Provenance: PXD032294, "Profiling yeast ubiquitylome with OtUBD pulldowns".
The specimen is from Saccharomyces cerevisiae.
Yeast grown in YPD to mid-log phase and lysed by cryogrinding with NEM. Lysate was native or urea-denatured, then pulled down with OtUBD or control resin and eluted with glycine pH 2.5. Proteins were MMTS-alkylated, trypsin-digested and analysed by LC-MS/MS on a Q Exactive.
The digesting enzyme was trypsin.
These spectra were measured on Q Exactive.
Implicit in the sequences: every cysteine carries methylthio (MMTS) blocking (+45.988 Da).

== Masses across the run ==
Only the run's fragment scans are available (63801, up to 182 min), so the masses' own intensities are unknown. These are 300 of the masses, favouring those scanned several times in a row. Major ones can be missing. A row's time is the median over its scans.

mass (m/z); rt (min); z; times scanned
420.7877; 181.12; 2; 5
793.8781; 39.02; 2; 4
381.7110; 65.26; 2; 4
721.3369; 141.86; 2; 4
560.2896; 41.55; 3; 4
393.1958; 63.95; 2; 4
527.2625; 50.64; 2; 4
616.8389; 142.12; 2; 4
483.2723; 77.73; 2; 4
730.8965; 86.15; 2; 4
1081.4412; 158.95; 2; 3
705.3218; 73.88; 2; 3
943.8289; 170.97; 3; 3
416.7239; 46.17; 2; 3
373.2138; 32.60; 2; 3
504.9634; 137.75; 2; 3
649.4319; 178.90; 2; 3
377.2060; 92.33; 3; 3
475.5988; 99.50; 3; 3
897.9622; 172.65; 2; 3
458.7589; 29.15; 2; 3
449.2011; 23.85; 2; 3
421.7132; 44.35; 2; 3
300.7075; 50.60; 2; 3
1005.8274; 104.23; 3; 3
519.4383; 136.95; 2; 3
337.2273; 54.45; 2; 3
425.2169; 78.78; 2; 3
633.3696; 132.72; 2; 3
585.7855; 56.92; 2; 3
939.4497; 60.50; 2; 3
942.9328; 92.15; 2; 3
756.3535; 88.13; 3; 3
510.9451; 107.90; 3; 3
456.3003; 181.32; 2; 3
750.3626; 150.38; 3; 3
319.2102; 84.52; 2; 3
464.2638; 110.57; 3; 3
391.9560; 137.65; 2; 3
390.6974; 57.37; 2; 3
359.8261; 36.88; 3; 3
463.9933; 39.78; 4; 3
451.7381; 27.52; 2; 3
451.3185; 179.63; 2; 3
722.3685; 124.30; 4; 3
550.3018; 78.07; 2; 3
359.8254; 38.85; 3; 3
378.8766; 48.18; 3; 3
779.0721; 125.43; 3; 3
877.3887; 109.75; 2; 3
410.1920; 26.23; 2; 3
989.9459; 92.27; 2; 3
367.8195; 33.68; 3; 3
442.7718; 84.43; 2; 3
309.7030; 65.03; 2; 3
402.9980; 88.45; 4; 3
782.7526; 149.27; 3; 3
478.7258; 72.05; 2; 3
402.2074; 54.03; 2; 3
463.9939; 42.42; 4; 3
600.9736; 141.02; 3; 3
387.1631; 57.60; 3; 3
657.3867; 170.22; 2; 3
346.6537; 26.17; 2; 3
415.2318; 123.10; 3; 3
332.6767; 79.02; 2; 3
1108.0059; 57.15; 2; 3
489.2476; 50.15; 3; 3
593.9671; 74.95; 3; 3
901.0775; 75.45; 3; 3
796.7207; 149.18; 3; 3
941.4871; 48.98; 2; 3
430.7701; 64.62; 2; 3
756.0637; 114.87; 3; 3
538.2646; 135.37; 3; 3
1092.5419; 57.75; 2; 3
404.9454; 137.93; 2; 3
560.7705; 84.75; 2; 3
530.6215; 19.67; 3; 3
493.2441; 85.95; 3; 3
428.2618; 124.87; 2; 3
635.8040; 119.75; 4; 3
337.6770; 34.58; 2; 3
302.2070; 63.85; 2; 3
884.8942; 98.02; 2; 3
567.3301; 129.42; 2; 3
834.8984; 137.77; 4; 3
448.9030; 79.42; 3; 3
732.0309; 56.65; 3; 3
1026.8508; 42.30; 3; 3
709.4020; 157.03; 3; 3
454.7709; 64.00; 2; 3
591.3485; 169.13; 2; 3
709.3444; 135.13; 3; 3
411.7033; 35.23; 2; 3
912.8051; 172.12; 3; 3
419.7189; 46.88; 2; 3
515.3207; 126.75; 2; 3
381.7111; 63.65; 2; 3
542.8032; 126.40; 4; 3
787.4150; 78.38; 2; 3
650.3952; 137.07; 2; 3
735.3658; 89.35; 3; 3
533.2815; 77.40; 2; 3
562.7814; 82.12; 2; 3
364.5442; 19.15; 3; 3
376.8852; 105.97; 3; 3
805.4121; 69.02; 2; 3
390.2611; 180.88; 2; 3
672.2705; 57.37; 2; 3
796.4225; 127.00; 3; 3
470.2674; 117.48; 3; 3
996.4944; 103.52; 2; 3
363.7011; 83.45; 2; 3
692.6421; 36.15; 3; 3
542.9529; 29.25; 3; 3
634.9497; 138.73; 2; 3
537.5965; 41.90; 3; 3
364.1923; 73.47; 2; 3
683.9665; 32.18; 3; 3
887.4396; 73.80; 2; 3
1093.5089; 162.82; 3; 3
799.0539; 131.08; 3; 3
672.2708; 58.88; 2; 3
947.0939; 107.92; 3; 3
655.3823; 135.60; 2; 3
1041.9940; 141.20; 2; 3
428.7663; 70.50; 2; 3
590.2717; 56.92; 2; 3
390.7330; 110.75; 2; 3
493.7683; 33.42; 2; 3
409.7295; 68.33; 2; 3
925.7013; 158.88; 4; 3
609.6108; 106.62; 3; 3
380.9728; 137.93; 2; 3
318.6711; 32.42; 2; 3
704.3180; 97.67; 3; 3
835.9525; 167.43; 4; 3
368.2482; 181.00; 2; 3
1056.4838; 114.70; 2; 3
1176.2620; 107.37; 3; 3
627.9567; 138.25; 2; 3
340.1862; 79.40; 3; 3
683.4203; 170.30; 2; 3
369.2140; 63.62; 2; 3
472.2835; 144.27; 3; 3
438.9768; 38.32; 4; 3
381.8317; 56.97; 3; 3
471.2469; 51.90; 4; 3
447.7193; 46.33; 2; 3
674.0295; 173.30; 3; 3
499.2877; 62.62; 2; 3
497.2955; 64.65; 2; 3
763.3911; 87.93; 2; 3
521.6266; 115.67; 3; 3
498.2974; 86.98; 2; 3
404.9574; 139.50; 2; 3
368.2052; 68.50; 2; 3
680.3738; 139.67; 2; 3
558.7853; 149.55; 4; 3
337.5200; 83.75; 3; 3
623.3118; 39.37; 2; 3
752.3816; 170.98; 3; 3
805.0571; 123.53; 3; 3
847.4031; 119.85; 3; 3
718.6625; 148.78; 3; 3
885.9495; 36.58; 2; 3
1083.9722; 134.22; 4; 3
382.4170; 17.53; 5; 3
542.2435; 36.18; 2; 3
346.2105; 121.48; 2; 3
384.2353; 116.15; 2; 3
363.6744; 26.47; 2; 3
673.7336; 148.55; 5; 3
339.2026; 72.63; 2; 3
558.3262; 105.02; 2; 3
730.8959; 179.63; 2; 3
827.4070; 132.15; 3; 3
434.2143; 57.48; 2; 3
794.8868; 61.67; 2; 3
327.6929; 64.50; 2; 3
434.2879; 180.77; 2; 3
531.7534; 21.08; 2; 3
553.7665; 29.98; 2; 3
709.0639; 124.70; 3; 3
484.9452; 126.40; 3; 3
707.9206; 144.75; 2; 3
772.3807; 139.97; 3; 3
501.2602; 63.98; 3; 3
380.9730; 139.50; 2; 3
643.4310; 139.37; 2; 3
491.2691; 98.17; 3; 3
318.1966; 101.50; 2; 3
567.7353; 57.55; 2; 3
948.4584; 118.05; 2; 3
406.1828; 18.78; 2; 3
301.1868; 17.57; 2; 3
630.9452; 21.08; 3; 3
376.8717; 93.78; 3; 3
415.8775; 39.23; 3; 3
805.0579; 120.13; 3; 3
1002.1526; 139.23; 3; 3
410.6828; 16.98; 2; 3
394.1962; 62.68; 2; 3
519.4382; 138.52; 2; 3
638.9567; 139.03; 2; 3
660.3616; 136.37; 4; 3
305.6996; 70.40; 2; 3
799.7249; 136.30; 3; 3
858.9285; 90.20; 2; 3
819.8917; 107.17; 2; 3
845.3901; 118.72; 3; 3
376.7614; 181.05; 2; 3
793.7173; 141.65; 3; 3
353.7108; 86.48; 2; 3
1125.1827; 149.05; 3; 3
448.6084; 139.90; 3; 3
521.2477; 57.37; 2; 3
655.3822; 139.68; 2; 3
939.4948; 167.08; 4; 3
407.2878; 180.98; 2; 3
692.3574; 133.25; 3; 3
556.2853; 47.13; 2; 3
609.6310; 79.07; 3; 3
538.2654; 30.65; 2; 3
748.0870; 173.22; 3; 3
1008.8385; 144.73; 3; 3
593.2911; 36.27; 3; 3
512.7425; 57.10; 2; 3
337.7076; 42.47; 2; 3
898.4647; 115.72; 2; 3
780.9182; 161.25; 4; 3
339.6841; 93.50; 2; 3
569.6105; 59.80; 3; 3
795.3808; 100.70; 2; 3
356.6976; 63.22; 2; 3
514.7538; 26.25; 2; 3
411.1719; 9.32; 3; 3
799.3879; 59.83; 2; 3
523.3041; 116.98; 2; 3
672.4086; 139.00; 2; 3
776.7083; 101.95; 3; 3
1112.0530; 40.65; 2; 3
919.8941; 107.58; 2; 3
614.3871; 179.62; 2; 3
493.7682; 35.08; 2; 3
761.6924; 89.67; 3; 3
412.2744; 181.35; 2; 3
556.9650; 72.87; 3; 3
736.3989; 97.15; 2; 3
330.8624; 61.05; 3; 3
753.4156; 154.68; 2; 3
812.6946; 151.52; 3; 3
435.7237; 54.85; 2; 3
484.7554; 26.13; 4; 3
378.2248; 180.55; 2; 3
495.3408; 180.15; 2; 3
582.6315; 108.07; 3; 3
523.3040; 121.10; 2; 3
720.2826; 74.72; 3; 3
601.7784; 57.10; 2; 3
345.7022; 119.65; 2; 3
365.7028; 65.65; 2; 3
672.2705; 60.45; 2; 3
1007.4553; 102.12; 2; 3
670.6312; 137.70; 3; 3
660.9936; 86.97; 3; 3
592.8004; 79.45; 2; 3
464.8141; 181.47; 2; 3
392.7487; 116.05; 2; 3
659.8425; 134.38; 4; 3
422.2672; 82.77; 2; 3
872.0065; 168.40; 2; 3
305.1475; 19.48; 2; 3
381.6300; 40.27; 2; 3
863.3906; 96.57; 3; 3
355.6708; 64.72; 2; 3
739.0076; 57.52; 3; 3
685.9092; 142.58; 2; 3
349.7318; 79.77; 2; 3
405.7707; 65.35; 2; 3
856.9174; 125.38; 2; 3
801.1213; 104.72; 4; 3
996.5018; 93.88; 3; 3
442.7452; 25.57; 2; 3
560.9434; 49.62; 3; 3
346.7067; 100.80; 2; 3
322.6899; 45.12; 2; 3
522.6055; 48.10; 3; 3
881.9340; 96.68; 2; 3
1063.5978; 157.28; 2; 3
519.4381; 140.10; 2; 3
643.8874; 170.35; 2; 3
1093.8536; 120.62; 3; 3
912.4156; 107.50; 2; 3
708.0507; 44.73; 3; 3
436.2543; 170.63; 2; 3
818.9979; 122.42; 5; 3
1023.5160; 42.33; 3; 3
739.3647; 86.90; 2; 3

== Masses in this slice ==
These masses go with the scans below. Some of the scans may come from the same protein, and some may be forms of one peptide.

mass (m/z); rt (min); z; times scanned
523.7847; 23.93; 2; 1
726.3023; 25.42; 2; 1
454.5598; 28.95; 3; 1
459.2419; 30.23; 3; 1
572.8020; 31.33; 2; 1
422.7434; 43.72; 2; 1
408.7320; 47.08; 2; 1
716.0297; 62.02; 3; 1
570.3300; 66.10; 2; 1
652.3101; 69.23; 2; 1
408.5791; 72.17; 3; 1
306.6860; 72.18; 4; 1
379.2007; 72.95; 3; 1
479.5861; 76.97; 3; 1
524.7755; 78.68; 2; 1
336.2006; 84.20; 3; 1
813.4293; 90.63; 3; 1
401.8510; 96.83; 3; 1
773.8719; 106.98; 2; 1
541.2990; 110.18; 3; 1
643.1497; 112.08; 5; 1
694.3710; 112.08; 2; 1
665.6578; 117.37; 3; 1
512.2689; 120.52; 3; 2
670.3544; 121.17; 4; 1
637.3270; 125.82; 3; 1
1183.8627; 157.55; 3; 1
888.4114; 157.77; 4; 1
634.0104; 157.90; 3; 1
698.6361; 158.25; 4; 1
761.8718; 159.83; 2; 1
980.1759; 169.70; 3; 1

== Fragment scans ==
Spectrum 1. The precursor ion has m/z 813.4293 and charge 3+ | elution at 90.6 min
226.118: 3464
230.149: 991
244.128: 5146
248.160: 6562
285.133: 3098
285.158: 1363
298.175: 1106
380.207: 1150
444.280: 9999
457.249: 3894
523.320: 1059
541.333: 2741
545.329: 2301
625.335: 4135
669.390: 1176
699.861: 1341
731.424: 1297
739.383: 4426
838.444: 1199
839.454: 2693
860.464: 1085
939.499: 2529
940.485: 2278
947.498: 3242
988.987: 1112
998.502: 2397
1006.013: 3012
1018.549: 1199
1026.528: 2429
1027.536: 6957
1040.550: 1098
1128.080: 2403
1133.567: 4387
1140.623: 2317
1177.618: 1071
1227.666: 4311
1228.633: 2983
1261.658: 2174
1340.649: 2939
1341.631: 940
Match: AIDKLQEELHKDASESVTPVTK, firm, 99%
Identified fragments: 230.149 y(2)-H2O | 244.128 int DK | 248.160 y(2) | 298.175 int VTP | 444.280 y(4) | 523.320 b(5)-H2O | 541.333 b(5) | 545.329 y(5) | 669.390 b(6) | 699.861 y(13)(2+) | 731.424 y(7) | 860.464 y(8) | 940.485 y(17)-H2O(2+) | 947.498 y(9) | 988.987 b(18)-H2O(2+) | 1006.013 y(18)(2+) | 1018.549 y(10) | 1040.550 b(9) | 1133.567 y(11) | 1177.618 b(10) | 1261.658 y(12)

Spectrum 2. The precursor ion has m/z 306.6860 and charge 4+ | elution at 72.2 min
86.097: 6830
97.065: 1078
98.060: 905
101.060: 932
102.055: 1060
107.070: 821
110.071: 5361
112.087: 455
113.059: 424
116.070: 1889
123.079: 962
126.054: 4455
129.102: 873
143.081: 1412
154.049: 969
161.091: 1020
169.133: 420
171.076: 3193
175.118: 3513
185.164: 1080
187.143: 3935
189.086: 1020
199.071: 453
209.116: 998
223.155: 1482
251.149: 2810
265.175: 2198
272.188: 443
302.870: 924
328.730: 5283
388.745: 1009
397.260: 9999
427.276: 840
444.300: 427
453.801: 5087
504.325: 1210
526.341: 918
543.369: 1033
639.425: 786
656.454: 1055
Match: IDPNGAILRVR, fair, 65%; alternatively something unlisted, speculative, 35%
Identified fragments: 86.097 imm(L/I) | 112.087 imm(R-NH3) | 175.118 y(1) | 272.188 y(4)(2+) | 328.730 y(5)(2+) | 526.341 y(4)-NH3 | 543.369 y(4) | 639.425 y(5)-NH3 | 656.454 y(5)

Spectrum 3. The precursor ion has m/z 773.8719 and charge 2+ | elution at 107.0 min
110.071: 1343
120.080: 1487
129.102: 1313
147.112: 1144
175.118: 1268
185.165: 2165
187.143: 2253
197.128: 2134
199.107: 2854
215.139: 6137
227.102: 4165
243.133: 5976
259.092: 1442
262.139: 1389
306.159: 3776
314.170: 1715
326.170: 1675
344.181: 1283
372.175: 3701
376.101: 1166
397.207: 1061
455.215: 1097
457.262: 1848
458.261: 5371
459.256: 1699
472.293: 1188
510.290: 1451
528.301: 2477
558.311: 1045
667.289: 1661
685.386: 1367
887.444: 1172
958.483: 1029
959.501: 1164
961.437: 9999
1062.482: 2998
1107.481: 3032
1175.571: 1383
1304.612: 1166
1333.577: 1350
Match: LEEITPQSIDDMR, firm, 99%
Identified fragments: 175.118 y(1) | 199.107 int TP | 215.139 a(2) | 243.133 b(2) | 259.092 int EE | 306.159 y(2) | 344.181 a(3) | 372.175 b(3) | 961.437 y(8) | 1062.482 y(9) | 1175.571 y(10) | 1304.612 y(11)

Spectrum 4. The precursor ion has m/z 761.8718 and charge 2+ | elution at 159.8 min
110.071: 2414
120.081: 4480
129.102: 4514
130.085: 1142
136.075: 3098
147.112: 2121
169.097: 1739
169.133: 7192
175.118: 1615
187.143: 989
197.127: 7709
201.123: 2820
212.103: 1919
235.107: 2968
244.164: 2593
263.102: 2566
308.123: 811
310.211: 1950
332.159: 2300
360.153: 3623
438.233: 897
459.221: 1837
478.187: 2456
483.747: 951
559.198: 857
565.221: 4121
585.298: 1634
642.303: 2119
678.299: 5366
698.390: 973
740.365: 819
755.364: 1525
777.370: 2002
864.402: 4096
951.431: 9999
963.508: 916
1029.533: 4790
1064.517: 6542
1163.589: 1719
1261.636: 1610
Match: DFPVISSVLSPCGR, firm, 99%
Identified fragments: 120.081 imm(F) | 169.133 int PV-CO | 175.118 y(1) | 197.127 int PV | 201.123 int IS | 235.107 a(2) | 263.102 b(2) | 310.211 int PVI | 332.159 a(3) | 360.153 b(3) | 459.221 b(4) | 478.187 y(4) | 565.221 y(5) | 678.299 y(6) | 777.370 y(7) | 864.402 y(8) | 951.431 y(9) | 1064.517 y(10) | 1163.589 y(11)

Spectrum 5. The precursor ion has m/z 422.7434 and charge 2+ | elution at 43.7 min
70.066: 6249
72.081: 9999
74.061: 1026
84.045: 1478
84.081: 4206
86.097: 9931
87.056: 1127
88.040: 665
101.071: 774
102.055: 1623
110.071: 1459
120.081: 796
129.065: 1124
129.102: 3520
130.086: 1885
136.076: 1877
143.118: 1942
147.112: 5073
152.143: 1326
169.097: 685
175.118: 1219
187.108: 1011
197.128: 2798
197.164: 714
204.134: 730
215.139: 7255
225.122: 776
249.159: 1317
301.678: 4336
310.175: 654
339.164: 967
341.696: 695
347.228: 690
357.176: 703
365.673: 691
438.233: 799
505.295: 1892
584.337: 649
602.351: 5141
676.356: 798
Match: EIPSATVK, firm, 98%
Identified fragments: 70.066 imm(P) | 72.081 imm(V) | 74.061 imm(T) | 84.045 imm(E-H2O) | 84.081 imm(K-NH3) | 86.097 imm(L/I) | 102.055 a(1) | 129.102 y(1)-H2O | 130.086 y(1)-NH3 | 147.112 y(1) | 215.139 a(2) | 225.122 b(2)-H2O | 301.678 y(6)(2+) | 347.228 y(3) | 357.176 int PSAT | 505.295 y(5) | 584.337 y(6)-H2O | 602.351 y(6)

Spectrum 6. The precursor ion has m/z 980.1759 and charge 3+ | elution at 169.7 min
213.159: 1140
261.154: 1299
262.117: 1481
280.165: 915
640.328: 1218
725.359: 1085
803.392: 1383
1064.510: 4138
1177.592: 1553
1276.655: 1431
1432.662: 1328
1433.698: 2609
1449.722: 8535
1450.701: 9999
Match: VIPSIVQDYFNLVPLNFNNNDFLNK via the M+1 peak, tentative, 55%; alternatively something unlisted, tentative, 45%
Identified fragments: 213.159 b(2) | 261.154 y(2) | 640.328 int PSIVQD | 725.359 y(12)(2+) | 1276.655 b(11) | 1449.722 y(12)

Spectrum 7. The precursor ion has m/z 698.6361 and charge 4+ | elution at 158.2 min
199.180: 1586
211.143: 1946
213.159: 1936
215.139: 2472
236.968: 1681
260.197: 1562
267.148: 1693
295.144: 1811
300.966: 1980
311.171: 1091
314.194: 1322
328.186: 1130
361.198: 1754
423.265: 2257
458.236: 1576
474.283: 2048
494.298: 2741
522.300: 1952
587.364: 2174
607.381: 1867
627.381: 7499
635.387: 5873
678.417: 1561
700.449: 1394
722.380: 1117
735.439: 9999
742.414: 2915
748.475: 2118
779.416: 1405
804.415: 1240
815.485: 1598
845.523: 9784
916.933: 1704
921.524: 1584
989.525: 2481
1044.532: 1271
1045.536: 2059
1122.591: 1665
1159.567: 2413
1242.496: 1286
Match: VIDPQHSDKPNVLILGSGWGAISFLK, good, 90%
Identified fragments: 213.159 b(2) | 260.197 y(2) | 311.171 int PNV | 328.186 b(3) | 494.298 y(4) | 607.381 y(5) | 678.417 y(6) | 722.380 b(13)(2+) | 735.439 y(7) | 921.524 y(8) | 1122.591 y(11)

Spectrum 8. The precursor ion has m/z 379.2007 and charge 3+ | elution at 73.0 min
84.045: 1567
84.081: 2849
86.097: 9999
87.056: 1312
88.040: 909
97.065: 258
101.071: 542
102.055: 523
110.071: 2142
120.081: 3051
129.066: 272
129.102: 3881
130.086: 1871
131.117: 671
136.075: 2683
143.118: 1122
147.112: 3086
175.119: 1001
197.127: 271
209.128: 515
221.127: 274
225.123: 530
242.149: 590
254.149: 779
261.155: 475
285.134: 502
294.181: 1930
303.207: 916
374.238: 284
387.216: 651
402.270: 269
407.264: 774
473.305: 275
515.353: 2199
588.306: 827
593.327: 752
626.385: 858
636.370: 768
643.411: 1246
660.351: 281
Match: NTFHTQIFK, firm, 99%
Identified fragments: 84.045 imm(Q-NH3) | 84.081 imm(K-NH3) | 86.097 imm(L/I) | 87.056 a(1) | 101.071 imm(Q) | 110.071 imm(H) | 120.081 imm(F) | 129.102 y(1)-H2O | 130.086 y(1)-NH3 | 147.112 y(1) | 242.149 int QI | 285.134 int FH | 294.181 y(2) | 387.216 y(6)(2+) | 407.264 y(3) | 636.370 y(5)

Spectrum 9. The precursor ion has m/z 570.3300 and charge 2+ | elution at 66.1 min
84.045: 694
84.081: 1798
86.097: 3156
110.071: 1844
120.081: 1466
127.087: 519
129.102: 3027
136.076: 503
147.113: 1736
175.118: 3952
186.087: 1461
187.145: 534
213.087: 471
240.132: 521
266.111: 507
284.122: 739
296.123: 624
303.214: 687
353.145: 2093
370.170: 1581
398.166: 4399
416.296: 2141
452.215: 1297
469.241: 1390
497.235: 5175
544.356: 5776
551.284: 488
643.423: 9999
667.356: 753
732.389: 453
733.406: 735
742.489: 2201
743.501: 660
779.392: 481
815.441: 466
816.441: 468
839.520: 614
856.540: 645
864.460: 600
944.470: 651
Match: [Gln->pyro-Glu]-QTANVVQLKR, firm, 99%
Identified fragments: 84.045 a(1) | 84.081 imm(K-NH3) | 86.097 imm(L/I) | 175.118 y(1) | 186.087 int AN | 213.087 b(2) | 266.111 b(3)-H2O | 284.122 b(3) | 303.214 y(2) | 370.170 a(4) | 398.166 b(4) | 416.296 y(3) | 469.241 a(5) | 497.235 b(5) | 544.356 y(4) | 643.423 y(5) | 742.489 y(6) | 856.540 y(7)

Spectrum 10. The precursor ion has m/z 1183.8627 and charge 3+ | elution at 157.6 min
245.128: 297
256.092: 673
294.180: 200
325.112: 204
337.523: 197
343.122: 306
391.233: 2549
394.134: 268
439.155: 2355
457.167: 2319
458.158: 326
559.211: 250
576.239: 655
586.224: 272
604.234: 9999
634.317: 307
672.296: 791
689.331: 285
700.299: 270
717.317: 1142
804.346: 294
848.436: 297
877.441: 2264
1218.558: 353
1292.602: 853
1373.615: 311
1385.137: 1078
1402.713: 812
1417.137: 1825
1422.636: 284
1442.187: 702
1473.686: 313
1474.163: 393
Match: [Gln->pyro-Glu]-QGSSNFISYFDDM[Oxidation]SFEHRPSILDGSVNEPFK, good, 90%
Identified fragments: 245.128 int PF | 256.092 b(3) | 294.180 y(2) | 325.112 b(4)-H2O | 343.122 b(4) | 391.233 y(3) | 439.155 b(5)-H2O | 457.167 b(5) | 576.239 a(6) | 586.224 b(6)-H2O | 604.234 b(6) | 634.317 y(5) | 700.299 b(7)-NH3 | 717.317 b(7) | 804.346 b(8) | 848.436 y(15)(2+) | 877.441 y(8) | 1218.558 y(21)(2+) | 1373.615 y(23)(2+) | 1385.137 y(24)-CH4SO(2+) | 1402.713 y(13) | 1417.137 y(24)(2+) | 1473.686 y(25)(2+)

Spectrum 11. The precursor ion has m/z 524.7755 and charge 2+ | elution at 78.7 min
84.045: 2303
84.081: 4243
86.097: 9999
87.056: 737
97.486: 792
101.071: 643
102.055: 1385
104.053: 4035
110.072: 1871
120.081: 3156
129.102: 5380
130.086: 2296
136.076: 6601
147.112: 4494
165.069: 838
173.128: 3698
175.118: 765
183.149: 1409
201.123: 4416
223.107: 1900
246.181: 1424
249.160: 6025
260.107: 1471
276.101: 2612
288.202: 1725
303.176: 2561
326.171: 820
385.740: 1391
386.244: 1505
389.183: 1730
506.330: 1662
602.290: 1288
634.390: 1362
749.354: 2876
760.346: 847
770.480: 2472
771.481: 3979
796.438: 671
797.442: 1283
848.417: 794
Match: SLVFSPDQR, firm, 99%
Identified fragments: 84.045 imm(Q-NH3) | 86.097 imm(L/I) | 101.071 imm(Q) | 120.081 imm(F) | 173.128 a(2) | 175.118 y(1) | 201.123 b(2) | 303.176 y(2) | 602.290 y(5) | 749.354 y(6) | 848.417 y(7)

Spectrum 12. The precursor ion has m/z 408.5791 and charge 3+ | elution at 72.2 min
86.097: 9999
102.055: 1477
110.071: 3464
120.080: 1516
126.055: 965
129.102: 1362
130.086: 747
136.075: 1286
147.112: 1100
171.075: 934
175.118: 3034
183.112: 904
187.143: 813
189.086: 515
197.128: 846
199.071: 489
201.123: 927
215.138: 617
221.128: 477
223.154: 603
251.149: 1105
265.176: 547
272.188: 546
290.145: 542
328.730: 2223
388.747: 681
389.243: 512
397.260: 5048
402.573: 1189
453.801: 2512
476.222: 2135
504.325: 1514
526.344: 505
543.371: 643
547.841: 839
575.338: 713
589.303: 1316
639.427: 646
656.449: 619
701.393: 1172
Match: IDPNGAILRVR, tentative, 45%; alternatively something unlisted, tentative, 55%
Identified fragments: 86.097 imm(L/I) | 175.118 y(1) | 201.123 a(2) | 272.188 y(4)(2+) | 328.730 y(5)(2+) | 402.573 prec-H2O(3+) | 526.344 y(4)-NH3 | 543.371 y(4) | 639.427 y(5)-NH3 | 656.449 y(5)

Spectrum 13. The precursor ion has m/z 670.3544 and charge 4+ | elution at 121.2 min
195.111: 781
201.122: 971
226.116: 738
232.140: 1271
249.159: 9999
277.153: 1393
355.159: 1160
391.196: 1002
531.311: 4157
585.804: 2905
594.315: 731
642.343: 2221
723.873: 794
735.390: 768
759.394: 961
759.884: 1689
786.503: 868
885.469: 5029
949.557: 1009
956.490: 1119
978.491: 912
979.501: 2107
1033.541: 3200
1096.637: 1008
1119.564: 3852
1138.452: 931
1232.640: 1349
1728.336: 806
Match: IYPPPHSLLQYHLYAPEQPSSLK, good, 90%
Identified fragments: 195.111 int PP | 201.122 int SL | 226.116 int QP | 249.159 a(2) | 277.153 b(2) | 355.159 int PEQ | 531.311 y(5) | 642.343 y(6)-NH3 | 723.873 b(12)(2+) | 885.469 y(8) | 956.490 y(9) | 978.491 y(17)-H2O(2+) | 1119.564 y(10) | 1232.640 y(11)

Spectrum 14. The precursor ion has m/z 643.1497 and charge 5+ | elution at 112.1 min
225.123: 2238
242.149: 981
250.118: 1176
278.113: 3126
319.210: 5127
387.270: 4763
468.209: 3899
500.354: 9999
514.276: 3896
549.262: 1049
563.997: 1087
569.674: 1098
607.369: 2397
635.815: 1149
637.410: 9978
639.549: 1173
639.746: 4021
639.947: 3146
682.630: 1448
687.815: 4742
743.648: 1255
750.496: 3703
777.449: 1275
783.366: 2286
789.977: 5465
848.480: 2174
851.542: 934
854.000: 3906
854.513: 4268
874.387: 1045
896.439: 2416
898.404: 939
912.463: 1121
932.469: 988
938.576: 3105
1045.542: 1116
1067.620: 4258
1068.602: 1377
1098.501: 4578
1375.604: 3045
Match: unknown

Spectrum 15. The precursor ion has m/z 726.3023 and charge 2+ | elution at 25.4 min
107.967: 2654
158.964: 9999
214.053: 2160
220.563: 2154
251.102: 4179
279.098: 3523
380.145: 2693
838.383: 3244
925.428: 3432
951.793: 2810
Match: DYTM[Oxidation]SSSTASSGNK, good, 90%
Identified fragments: 251.102 a(2) | 279.098 b(2) | 380.145 b(3) | 838.383 y(9) | 925.428 y(10)

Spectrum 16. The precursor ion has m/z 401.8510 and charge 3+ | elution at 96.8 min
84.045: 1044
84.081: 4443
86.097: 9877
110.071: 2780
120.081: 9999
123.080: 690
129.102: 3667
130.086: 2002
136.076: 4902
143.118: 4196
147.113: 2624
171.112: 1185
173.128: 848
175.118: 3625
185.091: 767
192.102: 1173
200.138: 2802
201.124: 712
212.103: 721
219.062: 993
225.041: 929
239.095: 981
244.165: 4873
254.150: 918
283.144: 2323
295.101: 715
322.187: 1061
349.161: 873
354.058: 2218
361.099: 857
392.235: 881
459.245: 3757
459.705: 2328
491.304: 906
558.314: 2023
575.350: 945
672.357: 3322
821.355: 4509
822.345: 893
Match: VADPCNVHFR, firm, 99%
Identified fragments: 110.071 imm(H) | 120.081 imm(F) | 143.118 a(2) | 171.112 b(2) | 175.118 y(1) | 322.187 y(2) | 361.099 int PCN | 459.245 y(3) | 459.705 y(7)(2+) | 558.314 y(4) | 672.357 y(5) | 821.355 y(6)

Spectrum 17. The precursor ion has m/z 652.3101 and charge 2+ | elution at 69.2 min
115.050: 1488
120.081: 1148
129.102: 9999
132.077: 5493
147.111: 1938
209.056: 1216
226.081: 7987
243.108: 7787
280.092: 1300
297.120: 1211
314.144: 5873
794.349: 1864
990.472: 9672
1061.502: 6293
Match: NQAPVQQECLK, good, 90%
Identified fragments: 129.102 y(1)-H2O | 147.111 y(1) | 226.081 b(2)-NH3 | 243.108 b(2) | 297.120 b(3)-NH3 | 314.144 b(3) | 794.349 y(6) | 990.472 y(8) | 1061.502 y(9)

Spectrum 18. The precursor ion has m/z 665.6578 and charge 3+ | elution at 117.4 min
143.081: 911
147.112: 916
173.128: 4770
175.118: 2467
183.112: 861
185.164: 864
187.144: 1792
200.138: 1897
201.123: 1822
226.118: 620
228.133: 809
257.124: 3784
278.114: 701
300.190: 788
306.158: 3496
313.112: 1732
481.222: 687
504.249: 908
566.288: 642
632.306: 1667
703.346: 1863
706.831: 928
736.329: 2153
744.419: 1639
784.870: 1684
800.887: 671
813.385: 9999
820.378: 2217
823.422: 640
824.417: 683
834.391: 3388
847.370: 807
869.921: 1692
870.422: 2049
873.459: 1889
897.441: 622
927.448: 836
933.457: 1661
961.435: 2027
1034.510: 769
Relative to scan 3, the neutral mass is about 448.22 Da heavier. Recurring here: that scan's y(1), y(2) and y(8).
Match: EYRLEEITPQSIDDMR, good, 90%
Identified fragments: 175.118 y(1) | 306.158 y(2) | 481.222 y(8)(2+) | 566.288 b(9)(2+) | 736.329 y(6) | 820.378 b(6) | 933.457 b(7) | 961.435 y(8) | 1034.510 b(8)

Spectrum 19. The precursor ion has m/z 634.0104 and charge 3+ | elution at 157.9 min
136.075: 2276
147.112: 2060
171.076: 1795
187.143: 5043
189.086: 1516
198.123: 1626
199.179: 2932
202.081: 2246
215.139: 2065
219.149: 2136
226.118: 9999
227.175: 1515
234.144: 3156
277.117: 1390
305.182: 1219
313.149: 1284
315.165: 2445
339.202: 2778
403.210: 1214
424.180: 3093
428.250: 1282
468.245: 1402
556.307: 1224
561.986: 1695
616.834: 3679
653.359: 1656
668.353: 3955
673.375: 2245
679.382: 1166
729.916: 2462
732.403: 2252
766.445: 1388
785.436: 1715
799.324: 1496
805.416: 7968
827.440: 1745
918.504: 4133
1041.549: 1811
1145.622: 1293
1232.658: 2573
Match: ESPQLISNIIHSLYASK, firm, 99%
Identified fragments: 136.075 imm(Y) | 147.112 y(1) | 189.086 a(2) | 198.123 int PQ-CO | 199.179 int LI-CO | 202.081 int SN | 226.118 int PQ | 227.175 int LI | 234.144 y(2) | 305.182 y(3) | 313.149 int SPQ | 315.165 int ISN | 339.202 int PQL | 403.210 y(7)(2+) | 424.180 b(4)-H2O | 428.250 int LISN | 468.245 y(4) | 561.986 y(15)(3+) | 616.834 b(11)(2+) | 653.359 int PQLISN | 668.353 b(6) | 673.375 y(12)(2+) | 729.916 y(13)(2+) | 785.436 y(14)-NH3(2+) | 805.416 y(7) | 918.504 y(8) | 1145.622 y(10) | 1232.658 b(11)

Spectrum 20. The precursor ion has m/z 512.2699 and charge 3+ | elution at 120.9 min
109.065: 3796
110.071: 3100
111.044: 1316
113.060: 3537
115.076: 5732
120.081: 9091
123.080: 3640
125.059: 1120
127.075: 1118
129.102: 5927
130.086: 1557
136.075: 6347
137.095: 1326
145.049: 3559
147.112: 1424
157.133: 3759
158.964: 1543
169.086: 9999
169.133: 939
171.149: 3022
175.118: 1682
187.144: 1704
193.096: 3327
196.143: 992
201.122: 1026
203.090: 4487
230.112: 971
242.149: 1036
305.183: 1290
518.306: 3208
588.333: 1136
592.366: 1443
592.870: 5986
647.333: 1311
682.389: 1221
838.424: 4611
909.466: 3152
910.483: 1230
Match: unknown

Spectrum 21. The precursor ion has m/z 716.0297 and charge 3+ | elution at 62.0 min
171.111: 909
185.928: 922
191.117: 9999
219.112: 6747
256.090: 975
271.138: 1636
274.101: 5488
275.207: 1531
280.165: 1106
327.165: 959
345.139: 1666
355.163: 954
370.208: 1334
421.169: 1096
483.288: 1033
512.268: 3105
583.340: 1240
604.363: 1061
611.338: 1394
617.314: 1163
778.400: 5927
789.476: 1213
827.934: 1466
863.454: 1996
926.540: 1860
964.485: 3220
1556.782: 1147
Match: FASDAVGNDTLEHGKDTIKK, good, 90%
Identified fragments: 171.111 int AV | 191.117 a(2) | 219.112 b(2) | 256.090 int ASD-H2O | 271.138 int VGN | 274.101 int ASD | 275.207 y(2) | 345.139 int ASDA | 421.169 b(4) | 604.363 y(5) | 778.400 y(14)(2+) | 789.476 y(7) | 827.934 y(15)(2+) | 863.454 y(16)(2+) | 926.540 y(8) | 964.485 y(18)(2+)

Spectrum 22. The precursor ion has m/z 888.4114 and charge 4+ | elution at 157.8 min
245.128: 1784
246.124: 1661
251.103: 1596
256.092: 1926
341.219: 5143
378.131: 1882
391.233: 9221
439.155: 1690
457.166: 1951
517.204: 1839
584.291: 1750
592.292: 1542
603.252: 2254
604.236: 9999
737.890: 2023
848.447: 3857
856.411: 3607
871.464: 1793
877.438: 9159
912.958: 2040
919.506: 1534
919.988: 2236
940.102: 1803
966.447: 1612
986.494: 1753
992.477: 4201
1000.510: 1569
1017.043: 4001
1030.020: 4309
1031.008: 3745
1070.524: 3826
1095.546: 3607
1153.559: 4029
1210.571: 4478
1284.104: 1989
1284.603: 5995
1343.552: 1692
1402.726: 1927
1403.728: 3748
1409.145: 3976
Relative to scan 10, the neutral mass is about 1.05 Da heavier. Shared peaks include scan 10's y(3), y(8), y(13) and y(15)(2+).
Match: QGSSNFISYFDDMSFEHRPSILDGSVNEPFK, good, 90%
Identified fragments: 245.128 a(3) | 251.103 int SY | 256.092 b(3)-NH3 | 378.131 int FDD | 391.233 y(3) | 457.166 b(5)-NH3 | 603.252 b(6)-H2O | 604.236 b(6)-NH3 | 848.447 y(15)(2+) | 856.411 y(22)(3+) | 877.438 y(8) | 912.958 y(16)(2+) | 940.102 b(25)(3+) | 966.447 b(9)-H2O | 986.494 y(17)(2+) | 992.477 y(9) | 1030.020 y(18)(2+) | 1095.546 y(19)(2+) | 1210.571 y(21)(2+) | 1284.104 y(22)(2+) | 1343.552 b(12)-H2O | 1402.726 y(13) | 1409.145 y(24)(2+)

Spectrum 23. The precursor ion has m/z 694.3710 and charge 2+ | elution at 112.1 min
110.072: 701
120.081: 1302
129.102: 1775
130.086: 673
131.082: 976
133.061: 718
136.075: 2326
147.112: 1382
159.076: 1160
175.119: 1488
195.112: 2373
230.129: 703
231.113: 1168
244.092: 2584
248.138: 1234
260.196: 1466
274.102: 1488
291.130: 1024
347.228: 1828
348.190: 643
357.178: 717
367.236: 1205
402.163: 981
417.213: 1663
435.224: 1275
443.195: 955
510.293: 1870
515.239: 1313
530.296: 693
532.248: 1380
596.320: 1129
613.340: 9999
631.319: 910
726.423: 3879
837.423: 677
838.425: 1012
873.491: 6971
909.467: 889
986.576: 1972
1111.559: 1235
Match: SADQLFIPNNIR, firm, 99%
Identified fragments: 120.081 imm(F) | 131.082 a(2) | 159.076 b(2) | 175.119 y(1) | 244.092 int DQ | 274.102 b(3) | 357.178 int DQL | 402.163 b(4) | 515.239 b(5) | 596.320 y(5)-NH3 | 613.340 y(5) | 726.423 y(6) | 873.491 y(7) | 986.576 y(8)

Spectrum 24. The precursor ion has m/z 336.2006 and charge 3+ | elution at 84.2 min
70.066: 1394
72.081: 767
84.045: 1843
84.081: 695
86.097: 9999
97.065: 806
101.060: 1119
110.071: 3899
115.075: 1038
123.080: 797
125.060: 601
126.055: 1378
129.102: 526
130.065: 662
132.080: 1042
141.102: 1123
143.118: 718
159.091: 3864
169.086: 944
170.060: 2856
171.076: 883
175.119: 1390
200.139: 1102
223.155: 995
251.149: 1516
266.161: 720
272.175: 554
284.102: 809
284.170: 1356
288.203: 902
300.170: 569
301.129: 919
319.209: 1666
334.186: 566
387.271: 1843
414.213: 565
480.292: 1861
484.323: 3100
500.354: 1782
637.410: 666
Match: IWNIPVHK, good, 95%
Identified fragments: 70.066 imm(P) | 72.081 imm(V) | 84.081 imm(K-NH3) | 86.097 imm(L/I) | 110.071 imm(H) | 129.102 y(1)-H2O | 159.091 imm(W) | 266.161 y(2)-H2O | 272.175 a(2) | 284.170 y(2) | 300.170 b(2) | 301.129 int WN | 334.186 int PVH | 414.213 b(3) | 480.292 y(4)

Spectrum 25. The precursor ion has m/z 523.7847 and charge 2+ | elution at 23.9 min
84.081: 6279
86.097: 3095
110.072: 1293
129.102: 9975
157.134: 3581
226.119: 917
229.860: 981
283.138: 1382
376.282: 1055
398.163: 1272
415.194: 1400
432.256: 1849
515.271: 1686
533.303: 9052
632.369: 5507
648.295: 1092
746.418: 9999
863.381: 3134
Match: GDKNVTGTVR, good, 90%
Identified fragments: 84.081 imm(K-NH3) | 283.138 b(3)-H2O | 398.163 b(4)-NH3 | 415.194 b(4) | 432.256 y(4) | 515.271 prec-NH3(2+) | 533.303 y(5) | 632.369 y(6) | 746.418 y(7)

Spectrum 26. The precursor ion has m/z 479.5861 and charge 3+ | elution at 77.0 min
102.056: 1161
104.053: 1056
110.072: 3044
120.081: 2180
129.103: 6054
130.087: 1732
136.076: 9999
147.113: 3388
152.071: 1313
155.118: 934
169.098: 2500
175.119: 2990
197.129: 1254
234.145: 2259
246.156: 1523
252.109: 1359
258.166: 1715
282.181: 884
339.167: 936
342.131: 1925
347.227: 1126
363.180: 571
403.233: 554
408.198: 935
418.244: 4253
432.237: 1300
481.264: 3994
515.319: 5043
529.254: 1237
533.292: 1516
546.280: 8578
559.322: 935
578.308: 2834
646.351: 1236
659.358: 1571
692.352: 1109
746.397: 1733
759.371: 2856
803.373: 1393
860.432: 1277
Match: KFAAPEDYPAISK, firm, 99%
Identified fragments: 102.056 imm(E) | 120.081 imm(F) | 129.103 y(1)-H2O | 130.087 y(1)-NH3 | 136.076 imm(Y) | 147.113 y(1) | 234.145 y(2) | 258.166 y(5)(2+) | 282.181 int PAI | 342.131 int PED | 347.227 y(3) | 418.244 b(4) | 515.319 y(5) | 759.371 b(7)

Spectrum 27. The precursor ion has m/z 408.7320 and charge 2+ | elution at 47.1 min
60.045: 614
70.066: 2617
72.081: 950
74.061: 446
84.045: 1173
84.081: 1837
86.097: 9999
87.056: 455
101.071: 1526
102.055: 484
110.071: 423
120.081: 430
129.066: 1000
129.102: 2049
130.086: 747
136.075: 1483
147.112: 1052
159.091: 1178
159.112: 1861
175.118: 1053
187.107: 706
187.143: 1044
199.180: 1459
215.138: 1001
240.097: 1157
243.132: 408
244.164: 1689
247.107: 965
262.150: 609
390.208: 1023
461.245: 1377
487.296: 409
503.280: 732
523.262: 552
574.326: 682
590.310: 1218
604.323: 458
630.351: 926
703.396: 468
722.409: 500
Match: ELLAGASR, good, 85%; alternatively something unlisted, speculative, 15%
Identified fragments: 60.045 imm(S) | 84.045 imm(E-H2O) | 86.097 imm(L/I) | 102.055 a(1) | 175.118 y(1) | 215.138 a(2) | 243.132 b(2) | 262.150 y(2) | 390.208 y(4) | 461.245 y(5) | 574.326 y(6)

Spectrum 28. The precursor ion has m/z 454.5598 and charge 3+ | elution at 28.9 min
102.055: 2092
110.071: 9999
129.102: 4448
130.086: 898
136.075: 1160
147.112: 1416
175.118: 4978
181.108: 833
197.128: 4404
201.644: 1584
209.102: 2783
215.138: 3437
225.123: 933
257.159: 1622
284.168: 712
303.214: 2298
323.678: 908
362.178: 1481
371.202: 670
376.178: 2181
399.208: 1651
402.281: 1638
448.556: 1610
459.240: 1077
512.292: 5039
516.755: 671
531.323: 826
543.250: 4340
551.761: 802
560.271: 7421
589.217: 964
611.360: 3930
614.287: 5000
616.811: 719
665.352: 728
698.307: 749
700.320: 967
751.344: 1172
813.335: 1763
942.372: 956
Match: ELSDRDDEVKR, firm, 99%
Identified fragments: 102.055 a(1) | 175.118 y(1) | 201.644 y(3)(2+) | 215.138 a(2) | 225.123 b(2)-H2O | 257.159 y(4)-H2O(2+) | 303.214 y(2) | 323.678 y(5)(2+) | 402.281 y(3) | 448.556 prec-H2O(3+) | 459.240 y(7)(2+) | 516.755 y(8)(2+) | 531.323 y(4) | 551.761 y(9)-NH3(2+) | 560.271 y(9)(2+) | 616.811 y(10)(2+) | 698.307 b(6)-H2O | 813.335 b(7)-H2O | 942.372 b(8)-H2O

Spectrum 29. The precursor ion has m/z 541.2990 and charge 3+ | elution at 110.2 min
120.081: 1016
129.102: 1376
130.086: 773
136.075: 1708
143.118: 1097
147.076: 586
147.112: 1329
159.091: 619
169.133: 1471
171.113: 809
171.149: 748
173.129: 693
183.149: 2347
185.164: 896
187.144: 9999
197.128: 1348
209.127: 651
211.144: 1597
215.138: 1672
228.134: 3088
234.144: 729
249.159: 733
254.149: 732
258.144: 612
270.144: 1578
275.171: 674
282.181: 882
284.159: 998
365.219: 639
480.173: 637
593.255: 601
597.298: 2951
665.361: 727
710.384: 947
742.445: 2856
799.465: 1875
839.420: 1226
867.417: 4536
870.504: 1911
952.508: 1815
Match: SSLVSPVLEIPHESK, good, 90%
Identified fragments: 129.102 y(1)-H2O | 130.086 y(1)-NH3 | 147.076 a(2) | 147.112 y(1) | 234.144 y(2) | 270.144 b(3)-H2O | 597.298 y(5) | 710.384 y(6) | 839.420 y(7) | 952.508 y(8)

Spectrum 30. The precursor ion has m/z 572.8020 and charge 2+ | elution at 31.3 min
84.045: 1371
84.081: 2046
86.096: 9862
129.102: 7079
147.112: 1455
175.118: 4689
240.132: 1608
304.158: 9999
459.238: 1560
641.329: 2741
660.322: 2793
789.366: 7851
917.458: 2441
Match: INKEQIDER, firm, 99%
Identified fragments: 84.045 imm(E-H2O) | 84.081 imm(K-NH3) | 86.096 imm(L/I) | 175.118 y(1) | 304.158 y(2) | 459.238 y(7)(2+) | 660.322 y(5) | 789.366 y(6) | 917.458 y(7)

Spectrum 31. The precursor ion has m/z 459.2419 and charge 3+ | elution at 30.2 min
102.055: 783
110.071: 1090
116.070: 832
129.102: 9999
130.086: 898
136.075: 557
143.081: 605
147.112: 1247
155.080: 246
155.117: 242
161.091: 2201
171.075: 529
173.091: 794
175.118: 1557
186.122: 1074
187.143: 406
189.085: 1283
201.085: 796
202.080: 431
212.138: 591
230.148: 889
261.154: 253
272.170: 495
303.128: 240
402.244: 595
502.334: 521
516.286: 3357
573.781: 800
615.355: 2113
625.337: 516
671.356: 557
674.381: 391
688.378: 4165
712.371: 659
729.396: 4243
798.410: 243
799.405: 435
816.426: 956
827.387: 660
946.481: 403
Match: TKAEEEADKLNK, good, 90%
Identified fragments: 102.055 imm(E) | 129.102 y(1)-H2O | 130.086 y(1)-NH3 | 147.112 y(1) | 212.138 b(2)-H2O | 230.148 b(2) | 261.154 y(2) | 502.334 y(4) | 573.781 y(10)(2+) | 946.481 y(8)

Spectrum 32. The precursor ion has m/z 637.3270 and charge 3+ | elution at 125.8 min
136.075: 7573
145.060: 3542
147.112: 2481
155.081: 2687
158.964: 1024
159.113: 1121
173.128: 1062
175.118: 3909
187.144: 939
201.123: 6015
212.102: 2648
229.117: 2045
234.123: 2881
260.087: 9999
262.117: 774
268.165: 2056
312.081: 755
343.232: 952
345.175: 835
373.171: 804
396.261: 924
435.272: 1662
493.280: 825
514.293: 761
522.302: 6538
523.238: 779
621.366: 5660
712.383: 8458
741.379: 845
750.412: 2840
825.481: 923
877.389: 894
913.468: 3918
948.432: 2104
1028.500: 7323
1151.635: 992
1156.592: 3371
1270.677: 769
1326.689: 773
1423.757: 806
Match: SGDLNPGLKDYEVSFLR, firm, 99%
Identified fragments: 136.075 imm(Y) | 145.060 b(2) | 155.081 int PG | 175.118 y(1) | 201.123 int DL-CO | 212.102 int NP | 229.117 int DL | 260.087 b(3) | 268.165 int PGL | 345.175 a(4) | 373.171 b(4) | 396.261 int PGLK | 435.272 y(3) | 522.302 y(4) | 621.366 y(5) | 712.383 y(12)(2+) | 750.412 y(6) | 913.468 y(7) | 1028.500 y(8) | 1156.592 y(9) | 1326.689 y(11) | 1423.757 y(12)

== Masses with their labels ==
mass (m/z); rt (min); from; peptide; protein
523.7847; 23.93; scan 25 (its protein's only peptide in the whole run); GDKNVTGTVR; Cytochrome oxidase assembly (A6ZVB9) (rests on one peptide)
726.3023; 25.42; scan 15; DYTM[Oxidation]SSSTASSGNK; ALR1
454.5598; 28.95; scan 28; ELSDRDDEVKR; SEC2
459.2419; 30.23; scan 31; TKAEEEADKLNK; SEC2
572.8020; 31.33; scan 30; INKEQIDER; RCL1
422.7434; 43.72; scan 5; EIPSATVK; EDE1
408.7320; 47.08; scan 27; ELLAGASR; ENP1
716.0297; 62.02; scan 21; FASDAVGNDTLEHGKDTIKK; GDH2
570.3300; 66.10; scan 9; [Gln->pyro-Glu]-QTANVVQLKR; PIS1
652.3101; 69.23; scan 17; NQAPVQQECLK; ATF1
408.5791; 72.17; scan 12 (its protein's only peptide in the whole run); IDPNGAILRVR (only a guess); VPS34, if the peptide is right (rests on one peptide)
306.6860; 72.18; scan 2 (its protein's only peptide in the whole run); IDPNGAILRVR (uncertain); VPS34, if the peptide is right (rests on one peptide)
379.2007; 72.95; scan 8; NTFHTQIFK; GDH2
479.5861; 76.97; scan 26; KFAAPEDYPAISK; GTT1
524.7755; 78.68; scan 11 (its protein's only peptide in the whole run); SLVFSPDQR; SIP3 (rests on one peptide)
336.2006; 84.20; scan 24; IWNIPVHK; ARE2
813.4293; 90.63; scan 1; AIDKLQEELHKDASESVTPVTK; CDS1
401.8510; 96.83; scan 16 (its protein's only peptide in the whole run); VADPCNVHFR; GPI1 (rests on one peptide)
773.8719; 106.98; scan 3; LEEITPQSIDDMR; PAN3
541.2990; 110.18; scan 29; SSLVSPVLEIPHESK; ALR1
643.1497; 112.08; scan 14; unknown; -
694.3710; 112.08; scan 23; SADQLFIPNNIR; PAN3
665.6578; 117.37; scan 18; EYRLEEITPQSIDDMR; PAN3
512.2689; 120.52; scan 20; unknown; -
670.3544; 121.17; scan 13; IYPPPHSLLQYHLYAPEQPSSLK; PAN3
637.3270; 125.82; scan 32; SGDLNPGLKDYEVSFLR; RCL1
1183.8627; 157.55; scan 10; [Gln->pyro-Glu]-QGSSNFISYFDDM[Oxidation]SFEHRPSILDGSVNEPFK; ARE2
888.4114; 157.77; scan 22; QGSSNFISYFDDMSFEHRPSILDGSVNEPFK; ARE2
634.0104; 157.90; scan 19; ESPQLISNIIHSLYASK; GDH2
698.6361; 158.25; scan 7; VIDPQHSDKPNVLILGSGWGAISFLK; NDI1
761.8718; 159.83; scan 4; DFPVISSVLSPCGR; YGR054W
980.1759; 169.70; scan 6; VIPSIVQDYFNLVPLNFNNNDFLNK via the M+1 peak (uncertain); PAN3, if the peptide is right

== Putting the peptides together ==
- Scans 3, 13, 18 and 23: 4 peptides of PAN2-PAN3 deadenylation complex subunit PAN3 (PAN3, P36102). These scans cover residues 221-243, 252-263 and 501-516 of its 679 residues. Scan 6 may belong here too.
- Scans 8, 19 and 21: 3 peptides of NAD-specific glutamate dehydrogenase (GDH2, P33327). These scans cover residues 81-97, 148-167 and 841-849 of its 1092 residues.
- Scans 10, 22 and 24: 2 peptides of Sterol O-acyltransferase 2 (ARE2, P53629). These scans cover residues 114-144 and 539-546 of its 642 residues.
- Scans 15 and 29: 2 peptides of Magnesium transporter ALR1 (ALR1, Q08269). These scans cover residues 153-166 and 184-198 of its 859 residues.
- Scans 28 and 31: 2 peptides of Rab guanine nucleotide exchange factor SEC2 (SEC2, P17065). These scans cover residues 65-75 and 88-99 of its 759 residues.
- Scans 30 and 32: 2 peptides of rRNA processing protein RCL1 (RCL1, Q08096). These scans cover residues 38-54 and 313-321 of its 367 residues.